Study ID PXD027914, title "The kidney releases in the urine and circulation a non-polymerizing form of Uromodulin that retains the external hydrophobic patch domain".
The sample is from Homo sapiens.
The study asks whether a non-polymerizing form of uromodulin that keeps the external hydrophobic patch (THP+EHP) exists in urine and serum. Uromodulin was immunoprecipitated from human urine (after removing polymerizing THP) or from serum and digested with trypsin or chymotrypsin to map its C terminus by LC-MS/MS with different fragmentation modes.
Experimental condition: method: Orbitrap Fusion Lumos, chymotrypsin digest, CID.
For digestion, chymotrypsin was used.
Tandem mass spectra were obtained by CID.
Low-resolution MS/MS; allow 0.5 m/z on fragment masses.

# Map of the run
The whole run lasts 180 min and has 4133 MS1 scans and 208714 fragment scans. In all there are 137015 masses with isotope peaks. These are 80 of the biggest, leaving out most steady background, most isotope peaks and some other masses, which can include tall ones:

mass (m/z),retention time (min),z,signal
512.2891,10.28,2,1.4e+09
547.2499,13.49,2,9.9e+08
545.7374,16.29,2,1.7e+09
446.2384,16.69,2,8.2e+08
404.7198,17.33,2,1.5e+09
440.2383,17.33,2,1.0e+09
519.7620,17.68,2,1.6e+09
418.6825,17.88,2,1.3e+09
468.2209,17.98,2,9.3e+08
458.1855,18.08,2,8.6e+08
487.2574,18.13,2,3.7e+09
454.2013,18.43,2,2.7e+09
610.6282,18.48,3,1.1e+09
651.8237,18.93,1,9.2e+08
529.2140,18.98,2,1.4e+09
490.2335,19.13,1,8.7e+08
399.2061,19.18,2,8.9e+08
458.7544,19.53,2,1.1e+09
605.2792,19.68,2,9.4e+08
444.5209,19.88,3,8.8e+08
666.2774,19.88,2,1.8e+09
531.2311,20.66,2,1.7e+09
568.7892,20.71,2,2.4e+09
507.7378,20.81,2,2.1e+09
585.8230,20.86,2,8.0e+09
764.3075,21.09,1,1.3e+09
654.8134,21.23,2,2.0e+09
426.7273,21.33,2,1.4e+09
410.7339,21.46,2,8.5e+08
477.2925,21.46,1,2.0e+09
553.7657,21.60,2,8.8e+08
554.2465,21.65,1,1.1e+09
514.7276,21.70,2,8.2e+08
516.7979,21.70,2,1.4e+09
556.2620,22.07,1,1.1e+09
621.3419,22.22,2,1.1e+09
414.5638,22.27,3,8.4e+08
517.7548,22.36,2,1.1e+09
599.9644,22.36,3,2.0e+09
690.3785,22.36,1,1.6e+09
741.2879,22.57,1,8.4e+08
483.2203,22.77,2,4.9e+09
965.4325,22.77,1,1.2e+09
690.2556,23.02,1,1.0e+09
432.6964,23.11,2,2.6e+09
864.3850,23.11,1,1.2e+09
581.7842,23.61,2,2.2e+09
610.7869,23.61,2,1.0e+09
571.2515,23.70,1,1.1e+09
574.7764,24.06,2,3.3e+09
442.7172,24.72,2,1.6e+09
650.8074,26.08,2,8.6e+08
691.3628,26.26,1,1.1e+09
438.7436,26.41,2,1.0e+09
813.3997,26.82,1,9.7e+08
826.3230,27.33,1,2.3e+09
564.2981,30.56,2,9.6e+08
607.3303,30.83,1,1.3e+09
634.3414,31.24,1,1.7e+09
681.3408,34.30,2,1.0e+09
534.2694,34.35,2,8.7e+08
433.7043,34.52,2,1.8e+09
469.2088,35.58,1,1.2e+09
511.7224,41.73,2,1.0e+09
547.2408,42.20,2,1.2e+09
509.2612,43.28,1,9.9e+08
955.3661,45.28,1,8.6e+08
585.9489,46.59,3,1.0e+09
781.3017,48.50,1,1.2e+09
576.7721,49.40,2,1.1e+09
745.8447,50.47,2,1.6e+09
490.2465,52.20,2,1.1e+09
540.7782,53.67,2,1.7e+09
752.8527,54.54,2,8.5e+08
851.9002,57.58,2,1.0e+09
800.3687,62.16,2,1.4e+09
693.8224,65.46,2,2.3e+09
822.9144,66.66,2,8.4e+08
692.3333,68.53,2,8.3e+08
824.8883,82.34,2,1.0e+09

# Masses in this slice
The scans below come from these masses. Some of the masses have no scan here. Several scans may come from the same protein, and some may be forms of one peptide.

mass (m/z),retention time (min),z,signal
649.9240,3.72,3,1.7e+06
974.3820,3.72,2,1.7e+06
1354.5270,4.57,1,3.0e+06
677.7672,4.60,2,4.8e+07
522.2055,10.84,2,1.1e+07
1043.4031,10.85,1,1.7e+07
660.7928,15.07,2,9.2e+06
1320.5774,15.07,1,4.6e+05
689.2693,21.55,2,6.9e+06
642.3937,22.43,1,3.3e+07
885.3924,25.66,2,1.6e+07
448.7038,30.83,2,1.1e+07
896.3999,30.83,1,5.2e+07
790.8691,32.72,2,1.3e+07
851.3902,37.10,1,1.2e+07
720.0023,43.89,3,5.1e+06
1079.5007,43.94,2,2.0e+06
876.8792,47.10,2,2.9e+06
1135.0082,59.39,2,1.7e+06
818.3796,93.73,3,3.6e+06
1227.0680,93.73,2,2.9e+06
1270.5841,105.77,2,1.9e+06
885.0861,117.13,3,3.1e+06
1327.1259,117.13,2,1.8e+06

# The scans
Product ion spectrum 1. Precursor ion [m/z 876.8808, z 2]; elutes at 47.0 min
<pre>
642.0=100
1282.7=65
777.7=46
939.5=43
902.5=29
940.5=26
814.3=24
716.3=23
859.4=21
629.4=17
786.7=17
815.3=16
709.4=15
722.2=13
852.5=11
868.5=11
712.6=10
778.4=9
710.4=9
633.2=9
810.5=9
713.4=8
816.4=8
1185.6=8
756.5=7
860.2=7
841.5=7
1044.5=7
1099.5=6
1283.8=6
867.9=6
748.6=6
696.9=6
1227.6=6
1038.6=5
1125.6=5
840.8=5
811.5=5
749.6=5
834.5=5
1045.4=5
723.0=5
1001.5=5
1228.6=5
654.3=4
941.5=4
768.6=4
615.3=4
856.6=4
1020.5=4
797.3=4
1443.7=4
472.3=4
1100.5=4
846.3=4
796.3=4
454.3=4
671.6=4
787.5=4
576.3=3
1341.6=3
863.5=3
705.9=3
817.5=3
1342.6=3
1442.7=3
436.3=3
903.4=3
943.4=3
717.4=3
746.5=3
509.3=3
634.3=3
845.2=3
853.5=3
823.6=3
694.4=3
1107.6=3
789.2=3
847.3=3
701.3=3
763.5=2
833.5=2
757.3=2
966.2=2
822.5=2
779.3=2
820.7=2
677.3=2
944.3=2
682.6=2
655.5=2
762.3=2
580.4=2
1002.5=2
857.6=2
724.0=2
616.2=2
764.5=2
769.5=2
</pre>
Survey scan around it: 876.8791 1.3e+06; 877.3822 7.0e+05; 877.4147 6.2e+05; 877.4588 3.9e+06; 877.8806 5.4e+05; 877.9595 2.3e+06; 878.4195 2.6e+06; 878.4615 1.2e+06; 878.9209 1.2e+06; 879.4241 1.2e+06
Peak annotations:
939.5 → b8
940.5 → b8 isotope
814.3 → y6
786.7 → b13++
815.3 → y6 isotope
709.4 → b6
722.2 → b12++
710.4 → b6 isotope
810.5 → b7
1044.5 → y8
1099.5 → b9
811.5 → b7 isotope
1045.4 → y8 isotope
654.3 → y5
797.3 → y6-NH3
1100.5 → b9 isotope
796.3 → y6-H2O
1341.6 → b11
1342.6 → b11 isotope
1442.7 → b12
943.4 → y7
944.3 → y7 isotope
655.5 → y5 isotope
580.4 → b5
Sequence: [Gln->pyro-Glu]-QQIRAETEC[Carbamidomethyl]QNTEY [0.99]

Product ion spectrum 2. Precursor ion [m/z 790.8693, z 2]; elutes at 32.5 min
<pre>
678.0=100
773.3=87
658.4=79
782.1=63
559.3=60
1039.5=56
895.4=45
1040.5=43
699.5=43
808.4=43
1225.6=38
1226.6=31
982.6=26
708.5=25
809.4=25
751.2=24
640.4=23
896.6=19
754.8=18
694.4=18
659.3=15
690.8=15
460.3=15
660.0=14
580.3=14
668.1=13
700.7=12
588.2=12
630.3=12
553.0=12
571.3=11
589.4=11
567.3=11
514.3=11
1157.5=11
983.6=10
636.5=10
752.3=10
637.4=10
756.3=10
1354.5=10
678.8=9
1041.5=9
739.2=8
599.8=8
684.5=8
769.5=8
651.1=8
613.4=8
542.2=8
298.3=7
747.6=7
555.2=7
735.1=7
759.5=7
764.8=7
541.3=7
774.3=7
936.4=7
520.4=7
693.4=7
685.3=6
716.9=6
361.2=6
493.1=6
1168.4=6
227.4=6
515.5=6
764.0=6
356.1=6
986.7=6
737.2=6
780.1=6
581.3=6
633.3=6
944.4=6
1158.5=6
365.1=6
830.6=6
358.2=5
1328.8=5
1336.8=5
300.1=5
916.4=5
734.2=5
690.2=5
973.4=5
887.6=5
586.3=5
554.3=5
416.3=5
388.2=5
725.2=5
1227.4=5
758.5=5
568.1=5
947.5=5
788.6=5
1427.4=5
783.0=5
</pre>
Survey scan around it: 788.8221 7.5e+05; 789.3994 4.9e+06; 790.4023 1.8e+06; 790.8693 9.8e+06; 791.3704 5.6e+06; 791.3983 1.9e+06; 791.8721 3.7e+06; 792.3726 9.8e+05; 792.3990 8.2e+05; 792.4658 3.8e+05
Peak annotations:
678.0 → y16++
773.3 → b8
658.4 → a7
782.1 → precursor-H2O++
1039.5 → y13
895.4 → y11
1040.5 → y13 isotope
808.4 → y10
1225.6 → y15
1226.6 → y15 isotope
982.6 → y12
708.5 → b17++
809.4 → y10 isotope
751.2 → y9
896.6 → y11 isotope
694.4 → y8
580.3 → y6
571.3 → a6
514.3 → a5
1157.5 → b13
983.6 → y12 isotope
636.5 → b15++
752.3 → y9 isotope
1354.5 → y16
613.4 → y15++
542.2 → b5
774.3 → b8 isotope
520.4 → y13++
1168.4 → y14
227.4 → b2
356.1 → b3
944.4 → b11
1158.5 → b13 isotope
830.6 → b9
1328.8 → b16
887.6 → b10
Sequence: LLEGEGSSGGGGRGGGSF [0.99]

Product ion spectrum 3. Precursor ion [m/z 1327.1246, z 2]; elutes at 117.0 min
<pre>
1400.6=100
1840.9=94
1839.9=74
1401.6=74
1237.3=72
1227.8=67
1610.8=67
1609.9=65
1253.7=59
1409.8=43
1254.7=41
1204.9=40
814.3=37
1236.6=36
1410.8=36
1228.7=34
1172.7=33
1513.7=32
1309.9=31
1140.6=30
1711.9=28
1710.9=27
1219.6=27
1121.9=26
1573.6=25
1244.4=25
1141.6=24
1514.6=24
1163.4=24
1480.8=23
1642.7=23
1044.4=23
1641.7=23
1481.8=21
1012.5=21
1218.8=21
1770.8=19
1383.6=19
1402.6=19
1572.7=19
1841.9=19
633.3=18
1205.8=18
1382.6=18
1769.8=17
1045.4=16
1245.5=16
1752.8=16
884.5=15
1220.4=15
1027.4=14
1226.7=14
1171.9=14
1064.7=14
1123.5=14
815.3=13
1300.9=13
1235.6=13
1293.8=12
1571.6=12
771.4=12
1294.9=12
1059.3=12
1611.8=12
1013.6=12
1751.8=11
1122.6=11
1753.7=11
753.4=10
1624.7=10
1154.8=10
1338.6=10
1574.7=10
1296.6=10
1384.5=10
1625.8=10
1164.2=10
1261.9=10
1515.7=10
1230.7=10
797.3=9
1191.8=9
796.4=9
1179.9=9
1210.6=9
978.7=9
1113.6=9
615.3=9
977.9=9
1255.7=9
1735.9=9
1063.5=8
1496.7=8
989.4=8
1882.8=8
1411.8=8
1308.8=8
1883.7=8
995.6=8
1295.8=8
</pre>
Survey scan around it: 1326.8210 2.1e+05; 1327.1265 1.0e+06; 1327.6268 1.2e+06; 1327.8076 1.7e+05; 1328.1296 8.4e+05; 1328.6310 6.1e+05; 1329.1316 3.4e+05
Relative to scan 1, this peptide measures about 900.49 Da heavier. Recurring here: that scan's y6 and y8. Moved by the same mass: scan 1's b5 to 1480.8 (b13 here), b6 to 1609.9 (b14 here), b7 to 1710.9 (b15 here), b8 to 1839.9 (b16 here).
Peak annotations:
1400.6 → y11
1840.9 → b16 isotope
1839.9 → b16
1401.6 → y11 isotope
1610.8 → b14 isotope
1609.9 → b14
1253.7 → b11
1409.8 → b12
1254.7 → b11 isotope
814.3 → y6
1236.6 → b21++ or b11-NH3
1410.8 → b12 isotope
1513.7 → y12
1140.6 → b10
1711.9 → b15 isotope
1710.9 → b15
1244.4 → y10
1141.6 → b10 isotope
1514.6 → y12 isotope
1480.8 → b13
1642.7 → y13 isotope
1044.4 → y8
1641.7 → y13
1481.8 → b13 isotope
1012.5 → b9
1770.8 → y14 isotope
1382.6 → y11-H2O
1769.8 → y14
1045.4 → y8 isotope
1245.5 → y10 isotope
884.5 → b8
1123.5 → b10-NH3
815.3 → y6 isotope
1235.6 → b11-H2O
771.4 → b7
1013.6 → b9 isotope
1122.6 → b10-H2O
753.4 → b7-H2O
1624.7 → y13-NH3
1625.8 → y13-NH3 isotope
615.3 → a6
1496.7 → y12-NH3
1882.8 → y15
1883.7 → y15 isotope
995.6 → b9-NH3
Sequence: ISALEEQLQQIRAETEC[Carbamidomethyl]QNTEY [0.99]

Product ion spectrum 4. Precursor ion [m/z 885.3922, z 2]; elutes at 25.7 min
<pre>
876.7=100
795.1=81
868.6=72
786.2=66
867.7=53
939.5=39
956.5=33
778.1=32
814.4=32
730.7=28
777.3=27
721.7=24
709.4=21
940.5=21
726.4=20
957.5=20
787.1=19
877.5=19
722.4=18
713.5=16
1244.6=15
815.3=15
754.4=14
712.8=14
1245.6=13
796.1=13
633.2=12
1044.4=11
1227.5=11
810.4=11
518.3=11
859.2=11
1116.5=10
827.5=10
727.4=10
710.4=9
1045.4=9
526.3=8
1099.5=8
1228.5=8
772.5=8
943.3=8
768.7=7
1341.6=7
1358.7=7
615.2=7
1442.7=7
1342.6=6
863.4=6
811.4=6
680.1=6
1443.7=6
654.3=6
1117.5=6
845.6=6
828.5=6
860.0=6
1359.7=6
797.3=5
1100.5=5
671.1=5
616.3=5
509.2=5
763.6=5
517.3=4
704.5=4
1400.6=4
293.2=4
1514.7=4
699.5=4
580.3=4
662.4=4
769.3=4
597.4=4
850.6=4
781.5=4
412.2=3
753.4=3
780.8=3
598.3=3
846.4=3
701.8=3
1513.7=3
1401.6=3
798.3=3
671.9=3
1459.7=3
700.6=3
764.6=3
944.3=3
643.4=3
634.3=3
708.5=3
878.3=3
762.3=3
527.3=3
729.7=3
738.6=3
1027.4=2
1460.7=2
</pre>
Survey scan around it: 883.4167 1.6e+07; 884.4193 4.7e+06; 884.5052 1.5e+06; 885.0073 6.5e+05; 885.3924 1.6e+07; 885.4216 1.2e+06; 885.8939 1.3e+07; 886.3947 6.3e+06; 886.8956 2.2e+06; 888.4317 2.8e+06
Against scan 1, the neutral mass is about 17.02 Da heavier. The peaks in common include that scan's y5, y6, y7 and y8. Shifted by that mass: that scan's b5 to 597.4, b6 to 726.4, b7 to 827.5, b8 to 956.5, b9 to 1116.5.
Peak annotations:
876.7 → precursor-H2O++
795.1 → b13++
939.5 → b8-NH3
956.5 → b8
814.4 → y6
709.4 → b6-NH3
940.5 → b8-NH3 isotope
726.4 → b6
957.5 → b8 isotope
1244.6 → b10 or y10
815.3 → y6 isotope
1044.4 → y8
1227.5 → b10-NH3
810.4 → b7-NH3
1116.5 → b9
827.5 → b7
727.4 → b6 isotope
710.4 → b6-NH3 isotope
1045.4 → y8 isotope
526.3 → b4 or y4
1099.5 → b9-NH3
1228.5 → b10-NH3 isotope
943.3 → y7
1341.6 → b11-NH3
1358.7 → b11
1442.7 → b12-NH3
1342.6 → b11-NH3 isotope
811.4 → b7-NH3 isotope
1443.7 → b12-NH3 isotope
654.3 → y5
1117.5 → b9 isotope
828.5 → b7 isotope
1359.7 → b11 isotope
1100.5 → b9-NH3 isotope
1400.6 → y11
293.2 → y2-H2O
580.3 → b5-NH3
597.4 → b5
412.2 → y3
1513.7 → y12
1401.6 → y11 isotope
1459.7 → b12
944.3 → y7 isotope
1027.4 → y8-NH3
1460.7 → b12 isotope
Sequence: QQIRAETEC[Carbamidomethyl]QNTEY [0.99]

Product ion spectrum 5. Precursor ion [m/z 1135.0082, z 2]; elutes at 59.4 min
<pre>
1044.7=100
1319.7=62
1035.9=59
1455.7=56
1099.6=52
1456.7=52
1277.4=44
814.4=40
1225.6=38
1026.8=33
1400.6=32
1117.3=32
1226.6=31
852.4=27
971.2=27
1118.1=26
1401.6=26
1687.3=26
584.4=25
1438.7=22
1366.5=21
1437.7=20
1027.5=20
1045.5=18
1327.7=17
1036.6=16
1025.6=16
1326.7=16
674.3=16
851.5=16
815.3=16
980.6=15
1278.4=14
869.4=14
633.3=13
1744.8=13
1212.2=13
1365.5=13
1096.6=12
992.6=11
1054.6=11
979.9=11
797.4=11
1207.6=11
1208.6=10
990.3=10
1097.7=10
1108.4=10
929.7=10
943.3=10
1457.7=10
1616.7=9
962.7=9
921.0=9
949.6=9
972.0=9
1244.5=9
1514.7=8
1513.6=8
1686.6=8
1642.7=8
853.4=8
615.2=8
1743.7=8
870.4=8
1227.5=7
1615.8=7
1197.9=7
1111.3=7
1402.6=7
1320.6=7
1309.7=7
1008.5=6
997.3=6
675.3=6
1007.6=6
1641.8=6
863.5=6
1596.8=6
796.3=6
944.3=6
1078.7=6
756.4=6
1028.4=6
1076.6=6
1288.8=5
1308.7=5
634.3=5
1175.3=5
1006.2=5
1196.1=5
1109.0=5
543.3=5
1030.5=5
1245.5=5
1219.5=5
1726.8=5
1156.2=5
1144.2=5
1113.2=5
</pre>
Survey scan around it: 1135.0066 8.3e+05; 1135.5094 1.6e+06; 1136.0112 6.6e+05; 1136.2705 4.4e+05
Compared with scan 3, this peptide measures about 384.23 Da lighter. The peaks in common include that scan's y6, y10, y11, y12 and y13. Moved by the same mass: that scan's b10 to 756.4 (b6 here), b11 to 869.4 (b7 here), b12 to 1025.6 (b8 here), b13 to 1096.6 (b9 here), b14 to 1225.6 (b10 here).
Peak annotations:
1044.7 → b17++
1455.7 → b12
1456.7 → b12 isotope
814.4 → y6
1225.6 → b10
1400.6 → y11
1226.6 → b10 isotope
852.4 → b7-NH3
1401.6 → y11 isotope
1438.7 → b12-NH3
1437.7 → b12-H2O
1327.7 → b11 isotope
1025.6 → b8
1326.7 → b11
851.5 → b7-H2O
815.3 → y6 isotope
869.4 → b7
1096.6 → b9
797.4 → y6-NH3
1207.6 → b10-H2O
1097.7 → b9 isotope
943.3 → y7
1244.5 → y10
1514.7 → y12 isotope
1513.6 → y12
853.4 → b7-NH3 isotope
1743.7 → b14
870.4 → b7 isotope
1615.8 → b13
1309.7 → b11-NH3
1008.5 → b8-NH3
1007.6 → b8-H2O
1641.8 → y13
796.3 → y6-H2O
944.3 → y7 isotope
1078.7 → b9-H2O
756.4 → b6
1308.7 → b11-H2O
1006.2 → y16++
1245.5 → y10 isotope
1726.8 → b14-NH3
Sequence: EEQLQQIRAETEC[Carbamidomethyl]QNTEY [0.99]

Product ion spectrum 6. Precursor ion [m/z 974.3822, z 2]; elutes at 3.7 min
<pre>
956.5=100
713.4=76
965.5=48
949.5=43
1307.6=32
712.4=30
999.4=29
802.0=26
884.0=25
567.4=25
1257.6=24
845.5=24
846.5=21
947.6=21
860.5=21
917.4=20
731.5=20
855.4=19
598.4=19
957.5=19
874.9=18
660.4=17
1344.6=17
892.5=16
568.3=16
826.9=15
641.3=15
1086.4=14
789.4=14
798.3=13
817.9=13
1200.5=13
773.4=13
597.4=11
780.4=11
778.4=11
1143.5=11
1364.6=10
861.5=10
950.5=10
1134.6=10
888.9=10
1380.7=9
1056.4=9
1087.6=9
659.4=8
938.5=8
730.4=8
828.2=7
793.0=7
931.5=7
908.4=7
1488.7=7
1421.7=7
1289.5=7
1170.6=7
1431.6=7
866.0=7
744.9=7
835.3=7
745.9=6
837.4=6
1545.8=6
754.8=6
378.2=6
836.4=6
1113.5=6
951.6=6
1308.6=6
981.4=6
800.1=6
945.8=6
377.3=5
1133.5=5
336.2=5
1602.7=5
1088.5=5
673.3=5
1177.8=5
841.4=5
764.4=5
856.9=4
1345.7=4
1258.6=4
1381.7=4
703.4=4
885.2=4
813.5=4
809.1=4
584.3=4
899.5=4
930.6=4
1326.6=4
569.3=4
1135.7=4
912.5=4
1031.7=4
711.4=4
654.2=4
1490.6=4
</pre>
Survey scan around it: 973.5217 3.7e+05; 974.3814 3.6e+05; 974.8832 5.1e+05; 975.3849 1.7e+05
Peak annotations:
965.5 → precursor-H2O++
949.5 → y12
1307.6 → b18
999.4 → b14
802.0 → y21++
884.0 → b25++
1257.6 → y16
845.5 → y22++
917.4 → y24++
855.4 → b24++
1344.6 → y17
892.5 → y11
826.9 → b23++
641.3 → y8
1086.4 → y13
798.3 → b22++
1200.5 → y15
773.4 → y20++
778.4 → y9
1143.5 → y14
1364.6 → b19
950.5 → y12 isotope
888.9 → y23++
1056.4 → b15
1087.6 → y13 isotope
730.4 → b11-H2O
931.5 → y12-H2O
1488.7 → y19
1421.7 → b20
1289.5 → b18-H2O
1170.6 → b17
1431.6 → y18
744.9 → y19++
835.3 → y10
1113.5 → b16
1308.6 → b18 isotope
981.4 → b14-H2O
336.2 → y4-NH3
1602.7 → y21
673.3 → b10-H2O
1345.7 → y17 isotope
1258.6 → y16 isotope
584.3 → y7
1326.6 → y17-H2O
1490.6 → b21-H2O
Sequence: GGGSSGGGSSGGGHGGGHGGSSGGGY [0.99]

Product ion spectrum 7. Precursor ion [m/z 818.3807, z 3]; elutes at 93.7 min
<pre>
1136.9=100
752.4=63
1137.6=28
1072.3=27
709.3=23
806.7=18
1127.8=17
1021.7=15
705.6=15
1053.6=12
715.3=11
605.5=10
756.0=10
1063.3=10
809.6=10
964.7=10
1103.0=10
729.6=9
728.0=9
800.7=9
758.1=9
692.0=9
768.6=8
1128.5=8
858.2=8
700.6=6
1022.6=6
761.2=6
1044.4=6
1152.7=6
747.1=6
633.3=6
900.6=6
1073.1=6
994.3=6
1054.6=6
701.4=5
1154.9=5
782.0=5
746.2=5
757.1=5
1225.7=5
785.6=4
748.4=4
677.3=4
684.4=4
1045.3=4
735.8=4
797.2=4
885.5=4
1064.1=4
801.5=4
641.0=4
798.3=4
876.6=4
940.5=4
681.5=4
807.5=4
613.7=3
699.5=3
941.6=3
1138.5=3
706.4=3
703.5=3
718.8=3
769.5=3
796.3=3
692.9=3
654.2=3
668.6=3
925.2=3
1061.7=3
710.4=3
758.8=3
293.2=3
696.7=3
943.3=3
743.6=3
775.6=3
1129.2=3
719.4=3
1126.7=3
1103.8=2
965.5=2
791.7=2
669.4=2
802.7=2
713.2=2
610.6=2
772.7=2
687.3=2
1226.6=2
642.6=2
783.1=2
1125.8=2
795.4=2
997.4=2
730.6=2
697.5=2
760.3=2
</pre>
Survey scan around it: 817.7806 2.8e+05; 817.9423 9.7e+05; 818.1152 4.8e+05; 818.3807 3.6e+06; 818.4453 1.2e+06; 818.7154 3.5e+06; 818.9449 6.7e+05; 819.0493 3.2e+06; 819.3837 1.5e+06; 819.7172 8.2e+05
Against scan 5, this peptide measures about 184.12 Da heavier. Recurring here: that scan's y7. Shifted by that mass, divided by the ion's charge: scan 5's b6 to 940.5 (b8 here), b7 to 1053.6 (b9 here), b17++ to 1136.9 (b19++ here).
Peak annotations:
1136.9 → b19++
1072.3 → b18++
1127.8 → b19-H2O++
1021.7 → b17++
705.6 → b12++
1053.6 → b9
605.5 → b10++
756.0 → b13++
1063.3 → b18-H2O++
964.7 → b16++
692.0 → y11-H2O++
1044.4 → y8
1054.6 → b9 isotope
684.4 → b6
1045.3 → y8 isotope
940.5 → b8
654.2 → y5
943.3 → y7
Sequence: ALEEQLQQIRAETEC[Carbamidomethyl]QNTEY [0.99]

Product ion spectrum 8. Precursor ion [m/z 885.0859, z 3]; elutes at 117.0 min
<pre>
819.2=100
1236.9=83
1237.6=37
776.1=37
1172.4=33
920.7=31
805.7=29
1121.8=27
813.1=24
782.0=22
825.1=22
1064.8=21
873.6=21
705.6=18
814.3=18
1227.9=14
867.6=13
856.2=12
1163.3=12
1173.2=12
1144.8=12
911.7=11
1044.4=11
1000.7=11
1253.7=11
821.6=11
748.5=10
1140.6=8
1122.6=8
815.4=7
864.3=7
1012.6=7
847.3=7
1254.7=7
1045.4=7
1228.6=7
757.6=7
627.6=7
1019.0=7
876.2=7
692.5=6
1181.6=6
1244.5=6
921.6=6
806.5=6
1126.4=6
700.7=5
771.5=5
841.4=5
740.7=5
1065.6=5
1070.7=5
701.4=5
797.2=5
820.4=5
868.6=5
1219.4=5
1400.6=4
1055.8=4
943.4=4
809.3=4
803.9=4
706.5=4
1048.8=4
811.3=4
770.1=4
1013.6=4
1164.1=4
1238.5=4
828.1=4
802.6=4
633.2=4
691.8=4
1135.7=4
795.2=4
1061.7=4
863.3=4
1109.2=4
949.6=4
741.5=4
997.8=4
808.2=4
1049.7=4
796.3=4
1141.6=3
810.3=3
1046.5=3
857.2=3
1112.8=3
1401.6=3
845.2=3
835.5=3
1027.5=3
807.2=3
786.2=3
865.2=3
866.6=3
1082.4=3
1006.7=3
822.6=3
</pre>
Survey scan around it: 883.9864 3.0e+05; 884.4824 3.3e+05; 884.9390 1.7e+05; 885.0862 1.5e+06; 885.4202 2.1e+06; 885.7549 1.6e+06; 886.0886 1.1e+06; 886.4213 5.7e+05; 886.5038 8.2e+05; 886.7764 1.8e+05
The same neutral mass as scan 3, in a different charge state and at about the same time. The peaks in common include that scan's b7, b9, b10, b11, y8, y10 and y11.
Peak annotations:
1236.9 → b21++
1172.4 → b20++
920.7 → b16++
805.7 → b14++
1121.8 → b19++
1064.8 → b18++
705.6 → b12++
856.2 → b15++
1163.3 → b20-H2O++
911.7 → b16-H2O++
1044.4 → y8
1000.7 → b17++
1253.7 → b11
821.6 → y13++
748.5 → y12-H2O++
1140.6 → b10
1012.6 → b9
1254.7 → b11 isotope
1045.4 → y8 isotope
1244.5 → y10
771.5 → b7
1400.6 → y11
943.4 → y7
1013.6 → b9 isotope
1141.6 → b10 isotope
1401.6 → y11 isotope
Sequence: ISALEEQLQQIRAETEC[Carbamidomethyl]QNTEY [0.99]

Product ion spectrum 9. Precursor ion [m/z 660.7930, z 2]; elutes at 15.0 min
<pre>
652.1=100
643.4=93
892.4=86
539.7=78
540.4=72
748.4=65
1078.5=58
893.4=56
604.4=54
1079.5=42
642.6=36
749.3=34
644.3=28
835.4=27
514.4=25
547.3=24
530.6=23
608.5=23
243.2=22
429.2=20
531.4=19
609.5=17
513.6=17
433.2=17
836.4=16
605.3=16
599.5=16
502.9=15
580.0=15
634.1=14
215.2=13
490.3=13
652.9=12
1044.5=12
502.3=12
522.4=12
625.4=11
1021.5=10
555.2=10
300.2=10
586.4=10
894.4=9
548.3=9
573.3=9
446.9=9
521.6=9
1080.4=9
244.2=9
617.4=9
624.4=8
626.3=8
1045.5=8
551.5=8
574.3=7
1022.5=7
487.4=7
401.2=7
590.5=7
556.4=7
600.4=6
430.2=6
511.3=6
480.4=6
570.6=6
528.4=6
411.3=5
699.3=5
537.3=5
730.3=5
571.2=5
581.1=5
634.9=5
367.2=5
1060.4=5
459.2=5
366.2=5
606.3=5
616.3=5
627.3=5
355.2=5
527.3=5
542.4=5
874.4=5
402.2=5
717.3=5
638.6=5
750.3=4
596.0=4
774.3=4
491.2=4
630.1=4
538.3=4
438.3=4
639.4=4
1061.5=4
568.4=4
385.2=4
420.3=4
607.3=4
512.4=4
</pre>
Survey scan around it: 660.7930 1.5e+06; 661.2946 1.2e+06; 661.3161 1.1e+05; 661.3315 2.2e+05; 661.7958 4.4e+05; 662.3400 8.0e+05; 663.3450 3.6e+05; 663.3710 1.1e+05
Peak annotations:
652.1 → precursor-H2O++
892.4 → y12
539.7 → y14++
748.4 → y10
1078.5 → y14
893.4 → y12 isotope
604.4 → y8
1079.5 → y14 isotope
749.3 → y10 isotope
835.4 → y11
547.3 → y7
608.5 → b15++
243.2 → b2
429.2 → b4
433.2 → y5
836.4 → y11 isotope
605.3 → y8 isotope
580.0 → b14++
215.2 → a2
490.3 → y6
1044.5 → b12
1021.5 → y13
555.2 → b6-H2O
300.2 → b3
548.3 → y7 isotope
573.3 → b6
446.9 → y12++
1045.5 → b12 isotope
1022.5 → y13 isotope
401.2 → a4
430.2 → b4 isotope
411.3 → b4-H2O
699.3 → b8-H2O
730.3 → y10-H2O
1060.4 → y14-H2O
874.4 → y12-H2O
717.3 → b8
774.3 → b9
491.2 → y6 isotope
Sequence: LEGEGSSGGGGRGGGS [0.99]

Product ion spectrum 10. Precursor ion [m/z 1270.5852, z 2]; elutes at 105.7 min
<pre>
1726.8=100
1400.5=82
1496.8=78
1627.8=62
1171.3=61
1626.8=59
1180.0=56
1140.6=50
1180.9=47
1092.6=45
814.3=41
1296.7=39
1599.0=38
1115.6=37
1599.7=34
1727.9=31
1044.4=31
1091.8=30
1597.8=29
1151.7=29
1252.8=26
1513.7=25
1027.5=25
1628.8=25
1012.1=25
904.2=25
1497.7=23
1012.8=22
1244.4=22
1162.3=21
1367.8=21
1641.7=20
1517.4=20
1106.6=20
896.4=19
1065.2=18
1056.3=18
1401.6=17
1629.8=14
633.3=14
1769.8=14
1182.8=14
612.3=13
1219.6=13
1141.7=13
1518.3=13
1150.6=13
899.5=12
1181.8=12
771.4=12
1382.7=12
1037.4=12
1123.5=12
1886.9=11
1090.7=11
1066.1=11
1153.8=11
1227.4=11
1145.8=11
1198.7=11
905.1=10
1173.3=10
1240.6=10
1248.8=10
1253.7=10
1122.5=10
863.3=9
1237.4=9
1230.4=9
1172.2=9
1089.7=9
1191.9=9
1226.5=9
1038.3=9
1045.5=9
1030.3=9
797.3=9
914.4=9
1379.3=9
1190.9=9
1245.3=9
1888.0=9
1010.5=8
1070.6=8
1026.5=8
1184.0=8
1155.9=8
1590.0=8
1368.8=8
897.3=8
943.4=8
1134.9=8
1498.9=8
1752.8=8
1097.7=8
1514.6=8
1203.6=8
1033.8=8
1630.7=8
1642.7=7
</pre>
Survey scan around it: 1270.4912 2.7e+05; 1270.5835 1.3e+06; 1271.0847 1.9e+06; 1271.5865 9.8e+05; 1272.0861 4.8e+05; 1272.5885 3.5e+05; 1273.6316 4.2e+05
Compared with scan 7, the neutral mass is about 87.04 Da heavier. Recurring here: that scan's y7 and y8. Moved by the same mass, divided by the ion's charge: scan 7's b6 to 771.4 (b7 here), b8 to 1027.5 (b9 here), b9 to 1140.6 (b10 here), b18++ to 1115.6 (b19++ here), b19++ to 1180.0 (b20++ here).
Peak annotations:
1726.8 → b15
1400.5 → y11
1496.8 → b13
1180.0 → b20++
1140.6 → b10
814.3 → y6
1296.7 → b11
1115.6 → b19++
1727.9 → b15 isotope
1044.4 → y8
1597.8 → b14
1513.7 → y12
1027.5 → b9
1497.7 → b13 isotope
1244.4 → y10
1367.8 → b12
1641.7 → y13
1401.6 → y11 isotope
1769.8 → y14
1141.7 → b10 isotope
899.5 → b8
771.4 → b7
1123.5 → b10-NH3
1886.9 → b16
1173.3 → y9
1122.5 → b10-H2O
1045.5 → y8 isotope
797.3 → y6-NH3
1245.3 → y10 isotope
1888.0 → b16 isotope
1010.5 → b9-NH3
1070.6 → y17++
1368.8 → b12 isotope
943.4 → y7
1134.9 → y18++
1752.8 → y14-NH3
1514.6 → y12 isotope
1642.7 → y13 isotope
Sequence: SALEEQLQQIRAETEC[Carbamidomethyl]QNTEY [0.99]

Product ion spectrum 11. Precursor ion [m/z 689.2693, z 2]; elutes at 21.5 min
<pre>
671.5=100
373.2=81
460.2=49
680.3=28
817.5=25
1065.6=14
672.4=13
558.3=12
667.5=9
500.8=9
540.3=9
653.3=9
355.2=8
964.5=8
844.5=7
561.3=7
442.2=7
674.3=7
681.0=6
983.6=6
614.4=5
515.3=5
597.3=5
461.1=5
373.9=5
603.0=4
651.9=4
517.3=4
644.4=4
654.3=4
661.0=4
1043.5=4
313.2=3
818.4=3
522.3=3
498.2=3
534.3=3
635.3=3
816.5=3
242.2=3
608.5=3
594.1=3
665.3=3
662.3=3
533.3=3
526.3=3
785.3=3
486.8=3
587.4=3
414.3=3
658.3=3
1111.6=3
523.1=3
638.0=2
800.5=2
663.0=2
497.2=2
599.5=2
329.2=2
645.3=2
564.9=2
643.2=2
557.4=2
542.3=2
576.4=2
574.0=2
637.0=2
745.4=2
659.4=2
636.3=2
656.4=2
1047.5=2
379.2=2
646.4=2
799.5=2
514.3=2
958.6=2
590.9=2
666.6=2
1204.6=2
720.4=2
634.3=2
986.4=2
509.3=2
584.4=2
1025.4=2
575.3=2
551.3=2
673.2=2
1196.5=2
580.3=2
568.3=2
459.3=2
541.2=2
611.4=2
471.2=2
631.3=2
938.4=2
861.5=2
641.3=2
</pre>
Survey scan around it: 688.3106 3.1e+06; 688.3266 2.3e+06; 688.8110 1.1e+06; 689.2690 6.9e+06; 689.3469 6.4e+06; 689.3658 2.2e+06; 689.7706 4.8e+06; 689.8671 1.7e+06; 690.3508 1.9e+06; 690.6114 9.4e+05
Peak annotations:
1043.5 → y14
662.3 → b9-H2O
785.3 → y10
Sequence: GGGYGGGSSGGGSSGGGY [0.90]

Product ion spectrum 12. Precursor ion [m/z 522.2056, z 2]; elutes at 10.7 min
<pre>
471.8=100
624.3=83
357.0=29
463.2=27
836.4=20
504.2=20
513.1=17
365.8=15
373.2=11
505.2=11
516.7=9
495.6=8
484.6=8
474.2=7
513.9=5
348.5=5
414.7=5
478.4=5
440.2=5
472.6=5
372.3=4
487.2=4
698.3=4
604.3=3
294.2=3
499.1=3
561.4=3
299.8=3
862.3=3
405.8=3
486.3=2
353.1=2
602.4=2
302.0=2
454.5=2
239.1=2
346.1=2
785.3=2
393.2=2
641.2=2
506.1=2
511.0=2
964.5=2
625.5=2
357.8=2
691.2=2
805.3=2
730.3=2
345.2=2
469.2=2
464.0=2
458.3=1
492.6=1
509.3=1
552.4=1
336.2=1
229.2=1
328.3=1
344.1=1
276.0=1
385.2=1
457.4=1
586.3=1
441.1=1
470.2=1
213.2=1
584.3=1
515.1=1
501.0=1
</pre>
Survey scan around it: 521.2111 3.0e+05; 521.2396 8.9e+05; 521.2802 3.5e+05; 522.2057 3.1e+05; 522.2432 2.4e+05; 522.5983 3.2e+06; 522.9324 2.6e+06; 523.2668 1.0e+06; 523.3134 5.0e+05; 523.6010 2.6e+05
Peak annotations:
513.1 → precursor-H2O++
440.2 → y5
698.3 → y9
604.3 → b9
499.1 → b8-H2O
862.3 → b13
353.1 → y4
441.1 → y5 isotope
Sequence: GGGSSGGGSSGGGY [0.90]

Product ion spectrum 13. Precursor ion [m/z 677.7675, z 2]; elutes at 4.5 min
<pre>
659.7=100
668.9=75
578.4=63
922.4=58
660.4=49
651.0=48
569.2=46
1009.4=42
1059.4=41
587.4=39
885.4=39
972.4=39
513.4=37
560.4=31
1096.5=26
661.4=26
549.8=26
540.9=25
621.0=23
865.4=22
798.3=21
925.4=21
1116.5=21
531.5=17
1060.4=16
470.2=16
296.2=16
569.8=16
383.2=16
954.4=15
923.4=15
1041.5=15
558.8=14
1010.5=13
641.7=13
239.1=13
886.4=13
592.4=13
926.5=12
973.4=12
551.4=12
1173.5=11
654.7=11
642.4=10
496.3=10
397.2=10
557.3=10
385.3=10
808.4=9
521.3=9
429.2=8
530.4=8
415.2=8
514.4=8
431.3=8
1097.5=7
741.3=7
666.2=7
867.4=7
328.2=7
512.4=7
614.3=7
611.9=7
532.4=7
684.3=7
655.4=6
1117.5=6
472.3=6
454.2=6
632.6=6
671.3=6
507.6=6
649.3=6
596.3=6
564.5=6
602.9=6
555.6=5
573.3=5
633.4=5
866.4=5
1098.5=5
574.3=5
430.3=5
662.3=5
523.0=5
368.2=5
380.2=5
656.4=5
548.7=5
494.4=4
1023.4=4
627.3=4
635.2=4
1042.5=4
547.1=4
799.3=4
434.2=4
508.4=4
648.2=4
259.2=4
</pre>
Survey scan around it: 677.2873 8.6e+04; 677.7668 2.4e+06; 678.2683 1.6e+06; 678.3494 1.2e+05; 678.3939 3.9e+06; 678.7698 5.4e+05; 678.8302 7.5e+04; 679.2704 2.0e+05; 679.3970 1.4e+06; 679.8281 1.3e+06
Peak annotations:
668.9 → precursor-H2O++
922.4 → y11
1009.4 → y12
1059.4 → b14
587.4 → b16++
885.4 → b12
972.4 → b13
1096.5 → y13
621.0 → y15++
865.4 → y10
798.3 → b11
1116.5 → b15
1060.4 → b14 isotope
470.2 → y5
296.2 → y3
383.2 → y4
954.4 → b13-H2O
923.4 → y11 isotope
1041.5 → b14-H2O
558.8 → b15++
1010.5 → y12 isotope
239.1 → y2
886.4 → b12 isotope
592.4 → y14++
973.4 → b13 isotope
1173.5 → b16
557.3 → y6
808.4 → y9
530.4 → b14++
415.2 → b6-H2O
1097.5 → y13 isotope
741.3 → b10
666.2 → b9-H2O
867.4 → b12-H2O
328.2 → b5-H2O
614.3 → y7
684.3 → b9
1117.5 → b15 isotope
472.3 → b7-H2O
671.3 → y8
649.3 → y16++
596.3 → y7-H2O
866.4 → y10 isotope
548.7 → y13++
1042.5 → b14-H2O isotope
799.3 → b11 isotope
259.2 → b4
Sequence: GGGSSSGGHGGSSSGGY [0.99]

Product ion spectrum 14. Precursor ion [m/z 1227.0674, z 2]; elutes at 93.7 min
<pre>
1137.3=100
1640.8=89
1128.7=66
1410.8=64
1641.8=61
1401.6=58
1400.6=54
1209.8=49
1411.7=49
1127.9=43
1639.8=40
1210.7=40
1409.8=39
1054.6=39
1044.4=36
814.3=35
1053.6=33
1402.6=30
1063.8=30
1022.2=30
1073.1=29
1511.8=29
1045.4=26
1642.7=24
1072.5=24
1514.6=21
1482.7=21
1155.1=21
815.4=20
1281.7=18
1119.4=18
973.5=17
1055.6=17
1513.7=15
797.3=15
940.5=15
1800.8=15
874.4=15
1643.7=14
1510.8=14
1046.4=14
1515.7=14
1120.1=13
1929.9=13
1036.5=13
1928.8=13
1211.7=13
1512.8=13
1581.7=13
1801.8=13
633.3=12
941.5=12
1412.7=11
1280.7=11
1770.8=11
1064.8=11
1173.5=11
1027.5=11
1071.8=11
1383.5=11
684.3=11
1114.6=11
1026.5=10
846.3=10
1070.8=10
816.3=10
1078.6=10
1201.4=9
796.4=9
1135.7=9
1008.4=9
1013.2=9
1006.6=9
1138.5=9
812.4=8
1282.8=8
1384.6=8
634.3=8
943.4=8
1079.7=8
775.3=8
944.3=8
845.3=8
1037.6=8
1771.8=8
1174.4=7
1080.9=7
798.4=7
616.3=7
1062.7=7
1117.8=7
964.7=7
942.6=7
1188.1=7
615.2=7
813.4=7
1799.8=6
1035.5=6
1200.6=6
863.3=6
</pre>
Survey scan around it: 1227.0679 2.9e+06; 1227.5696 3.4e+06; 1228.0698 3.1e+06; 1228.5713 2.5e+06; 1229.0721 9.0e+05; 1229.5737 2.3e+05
Same neutral mass as scan 7, at another charge and at about the same time. The peaks in common include scan 7's b6, b8, b9, b16++, y7 and y8.
Peak annotations:
1401.6 → y11 isotope
1400.6 → y11
1639.8 → b14
1409.8 → b12
1044.4 → y8
814.3 → y6
1053.6 → b9
1045.4 → y8 isotope
815.4 → y6 isotope
1513.7 → y12
797.3 → y6-NH3
940.5 → b8
1510.8 → b13
1036.5 → b9-NH3
1280.7 → b11
1173.5 → y9
1383.5 → y11-NH3
684.3 → b6
796.4 → y6-H2O
812.4 → b7
1384.6 → y11-NH3 isotope
943.4 → y7
1037.6 → b9-NH3 isotope
1174.4 → y9 isotope
798.4 → y6-NH3 isotope
964.7 → b16++
1799.8 → b15
1035.5 → b9-H2O
Sequence: ALEEQLQQIRAETEC[Carbamidomethyl]QNTEY [0.99]

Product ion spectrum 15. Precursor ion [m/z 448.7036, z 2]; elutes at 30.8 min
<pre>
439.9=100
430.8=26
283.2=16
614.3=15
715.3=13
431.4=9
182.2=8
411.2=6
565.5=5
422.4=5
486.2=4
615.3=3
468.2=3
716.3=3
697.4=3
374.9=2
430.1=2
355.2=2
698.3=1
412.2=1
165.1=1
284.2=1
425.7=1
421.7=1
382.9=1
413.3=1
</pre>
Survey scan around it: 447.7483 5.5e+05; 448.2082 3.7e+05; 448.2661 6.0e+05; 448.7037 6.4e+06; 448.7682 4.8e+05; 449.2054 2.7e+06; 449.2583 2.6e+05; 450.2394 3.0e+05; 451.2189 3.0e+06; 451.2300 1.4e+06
Peak annotations:
439.9 → precursor-H2O++
283.2 → y2
614.3 → b5
715.3 → b6
182.2 → y1
411.2 → y3
486.2 → b4
615.3 → b5 isotope
468.2 → b4-H2O
716.3 → b6 isotope
697.4 → b6-H2O
355.2 → b3-H2O
412.2 → y3 isotope
Sequence: ENEIQTY [0.95]

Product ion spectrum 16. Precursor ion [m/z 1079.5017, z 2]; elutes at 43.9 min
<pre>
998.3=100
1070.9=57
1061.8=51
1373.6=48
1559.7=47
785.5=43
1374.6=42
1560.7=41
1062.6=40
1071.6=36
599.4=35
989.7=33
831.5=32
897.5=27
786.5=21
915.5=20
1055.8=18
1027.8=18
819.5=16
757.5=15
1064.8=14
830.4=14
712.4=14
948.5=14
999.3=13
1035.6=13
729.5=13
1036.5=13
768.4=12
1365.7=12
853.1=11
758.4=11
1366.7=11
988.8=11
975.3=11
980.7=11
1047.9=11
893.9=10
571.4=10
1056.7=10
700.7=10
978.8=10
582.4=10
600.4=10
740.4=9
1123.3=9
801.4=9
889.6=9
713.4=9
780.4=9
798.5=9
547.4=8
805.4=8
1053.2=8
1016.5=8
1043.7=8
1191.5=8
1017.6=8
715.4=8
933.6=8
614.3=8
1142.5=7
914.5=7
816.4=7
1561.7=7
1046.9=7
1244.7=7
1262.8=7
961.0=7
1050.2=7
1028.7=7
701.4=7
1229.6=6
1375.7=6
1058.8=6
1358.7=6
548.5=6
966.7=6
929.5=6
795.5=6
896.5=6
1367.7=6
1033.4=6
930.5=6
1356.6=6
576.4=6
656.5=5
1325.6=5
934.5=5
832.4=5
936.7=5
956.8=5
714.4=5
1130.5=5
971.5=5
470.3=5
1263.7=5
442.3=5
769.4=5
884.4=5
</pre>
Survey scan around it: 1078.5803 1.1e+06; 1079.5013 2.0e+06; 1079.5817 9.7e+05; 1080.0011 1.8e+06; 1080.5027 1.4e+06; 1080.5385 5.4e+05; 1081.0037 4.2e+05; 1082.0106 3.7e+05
Peak annotations:
1070.9 → precursor-H2O++
1373.6 → y17
1559.7 → y19
785.5 → b7
1374.6 → y17 isotope
1560.7 → y19 isotope
599.4 → b5
897.5 → y10-NH3
786.5 → b7 isotope
757.5 → a7
729.5 → b16++
768.4 → b7-NH3
571.4 → a5
582.4 → b5-NH3
600.4 → b5 isotope
740.4 → y9-H2O
780.4 → y19++
1016.5 → b10
1142.5 → y14
914.5 → y10
1244.7 → b14
701.4 → y8
1229.6 → y15
929.5 → b9
896.5 → y10-H2O
1356.6 → y17-NH3
656.5 → b6
1130.5 → b12
971.5 → y11
470.3 → b4
442.3 → a4
769.4 → b7-NH3 isotope
Sequence: RSLLEGEGSSGGGGRGGGSFGGGY [0.99]

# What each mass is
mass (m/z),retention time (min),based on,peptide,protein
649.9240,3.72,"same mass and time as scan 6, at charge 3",GGGSSGGGSSGGGHGGGHGGSSGGGY,"KRT10 (or a close relative), a contaminant"
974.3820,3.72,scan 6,GGGSSGGGSSGGGHGGGHGGSSGGGY,"KRT10 (or a close relative), a contaminant"
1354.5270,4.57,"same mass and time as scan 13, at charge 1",GGGSSSGGHGGSSSGGY,"KRT10 (or a close relative), a contaminant"
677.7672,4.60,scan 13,GGGSSSGGHGGSSSGGY,"KRT10 (or a close relative), a contaminant"
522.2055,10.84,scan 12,GGGSSGGGSSGGGY,"KRT10 (or a close relative), a contaminant"
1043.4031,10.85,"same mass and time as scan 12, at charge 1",GGGSSGGGSSGGGY,"KRT10 (or a close relative), a contaminant"
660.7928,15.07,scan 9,LEGEGSSGGGGRGGGS,"KRT10 (or a close relative), a contaminant"
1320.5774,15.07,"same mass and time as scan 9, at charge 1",LEGEGSSGGGGRGGGS,"KRT10 (or a close relative), a contaminant"
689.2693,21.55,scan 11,GGGYGGGSSGGGSSGGGY,"KRT10 (or a close relative), a contaminant"
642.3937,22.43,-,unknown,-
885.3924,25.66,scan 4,QQIRAETEC[Carbamidomethyl]QNTEY,"KRT10 (or a close relative), a contaminant"
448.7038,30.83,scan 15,ENEIQTY,"KRT10 (or a close relative), a contaminant"
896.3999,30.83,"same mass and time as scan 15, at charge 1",ENEIQTY,"KRT10 (or a close relative), a contaminant"
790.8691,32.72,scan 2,LLEGEGSSGGGGRGGGSF,"KRT10 (or a close relative), a contaminant"
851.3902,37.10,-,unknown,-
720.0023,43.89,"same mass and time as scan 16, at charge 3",RSLLEGEGSSGGGGRGGGSFGGGY,"KRT10 (or a close relative), a contaminant"
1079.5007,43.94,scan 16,RSLLEGEGSSGGGGRGGGSFGGGY,"KRT10 (or a close relative), a contaminant"
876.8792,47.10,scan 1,[Gln->pyro-Glu]-QQIRAETEC[Carbamidomethyl]QNTEY,"KRT10 (or a close relative), a contaminant"
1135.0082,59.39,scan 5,EEQLQQIRAETEC[Carbamidomethyl]QNTEY,"KRT10 (or a close relative), a contaminant"
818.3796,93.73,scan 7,ALEEQLQQIRAETEC[Carbamidomethyl]QNTEY,"KRT10 (or a close relative), a contaminant"
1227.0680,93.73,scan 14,ALEEQLQQIRAETEC[Carbamidomethyl]QNTEY,"KRT10 (or a close relative), a contaminant"
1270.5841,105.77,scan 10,SALEEQLQQIRAETEC[Carbamidomethyl]QNTEY,"KRT10 (or a close relative), a contaminant"
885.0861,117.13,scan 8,ISALEEQLQQIRAETEC[Carbamidomethyl]QNTEY,"KRT10 (or a close relative), a contaminant"
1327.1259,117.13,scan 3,ISALEEQLQQIRAETEC[Carbamidomethyl]QNTEY,"KRT10 (or a close relative), a contaminant"

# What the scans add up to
- Scans 1, 2, 3, 4, 5, 6, 7, 8, 9, 10, 11, 12, 13, 14, 15 and 16: 13 peptides of Keratin, type I cytoskeletal 10 (KRT10, P13645), a common contaminant. These scans cover residues 411-432 and 443-530 of its 584 residues.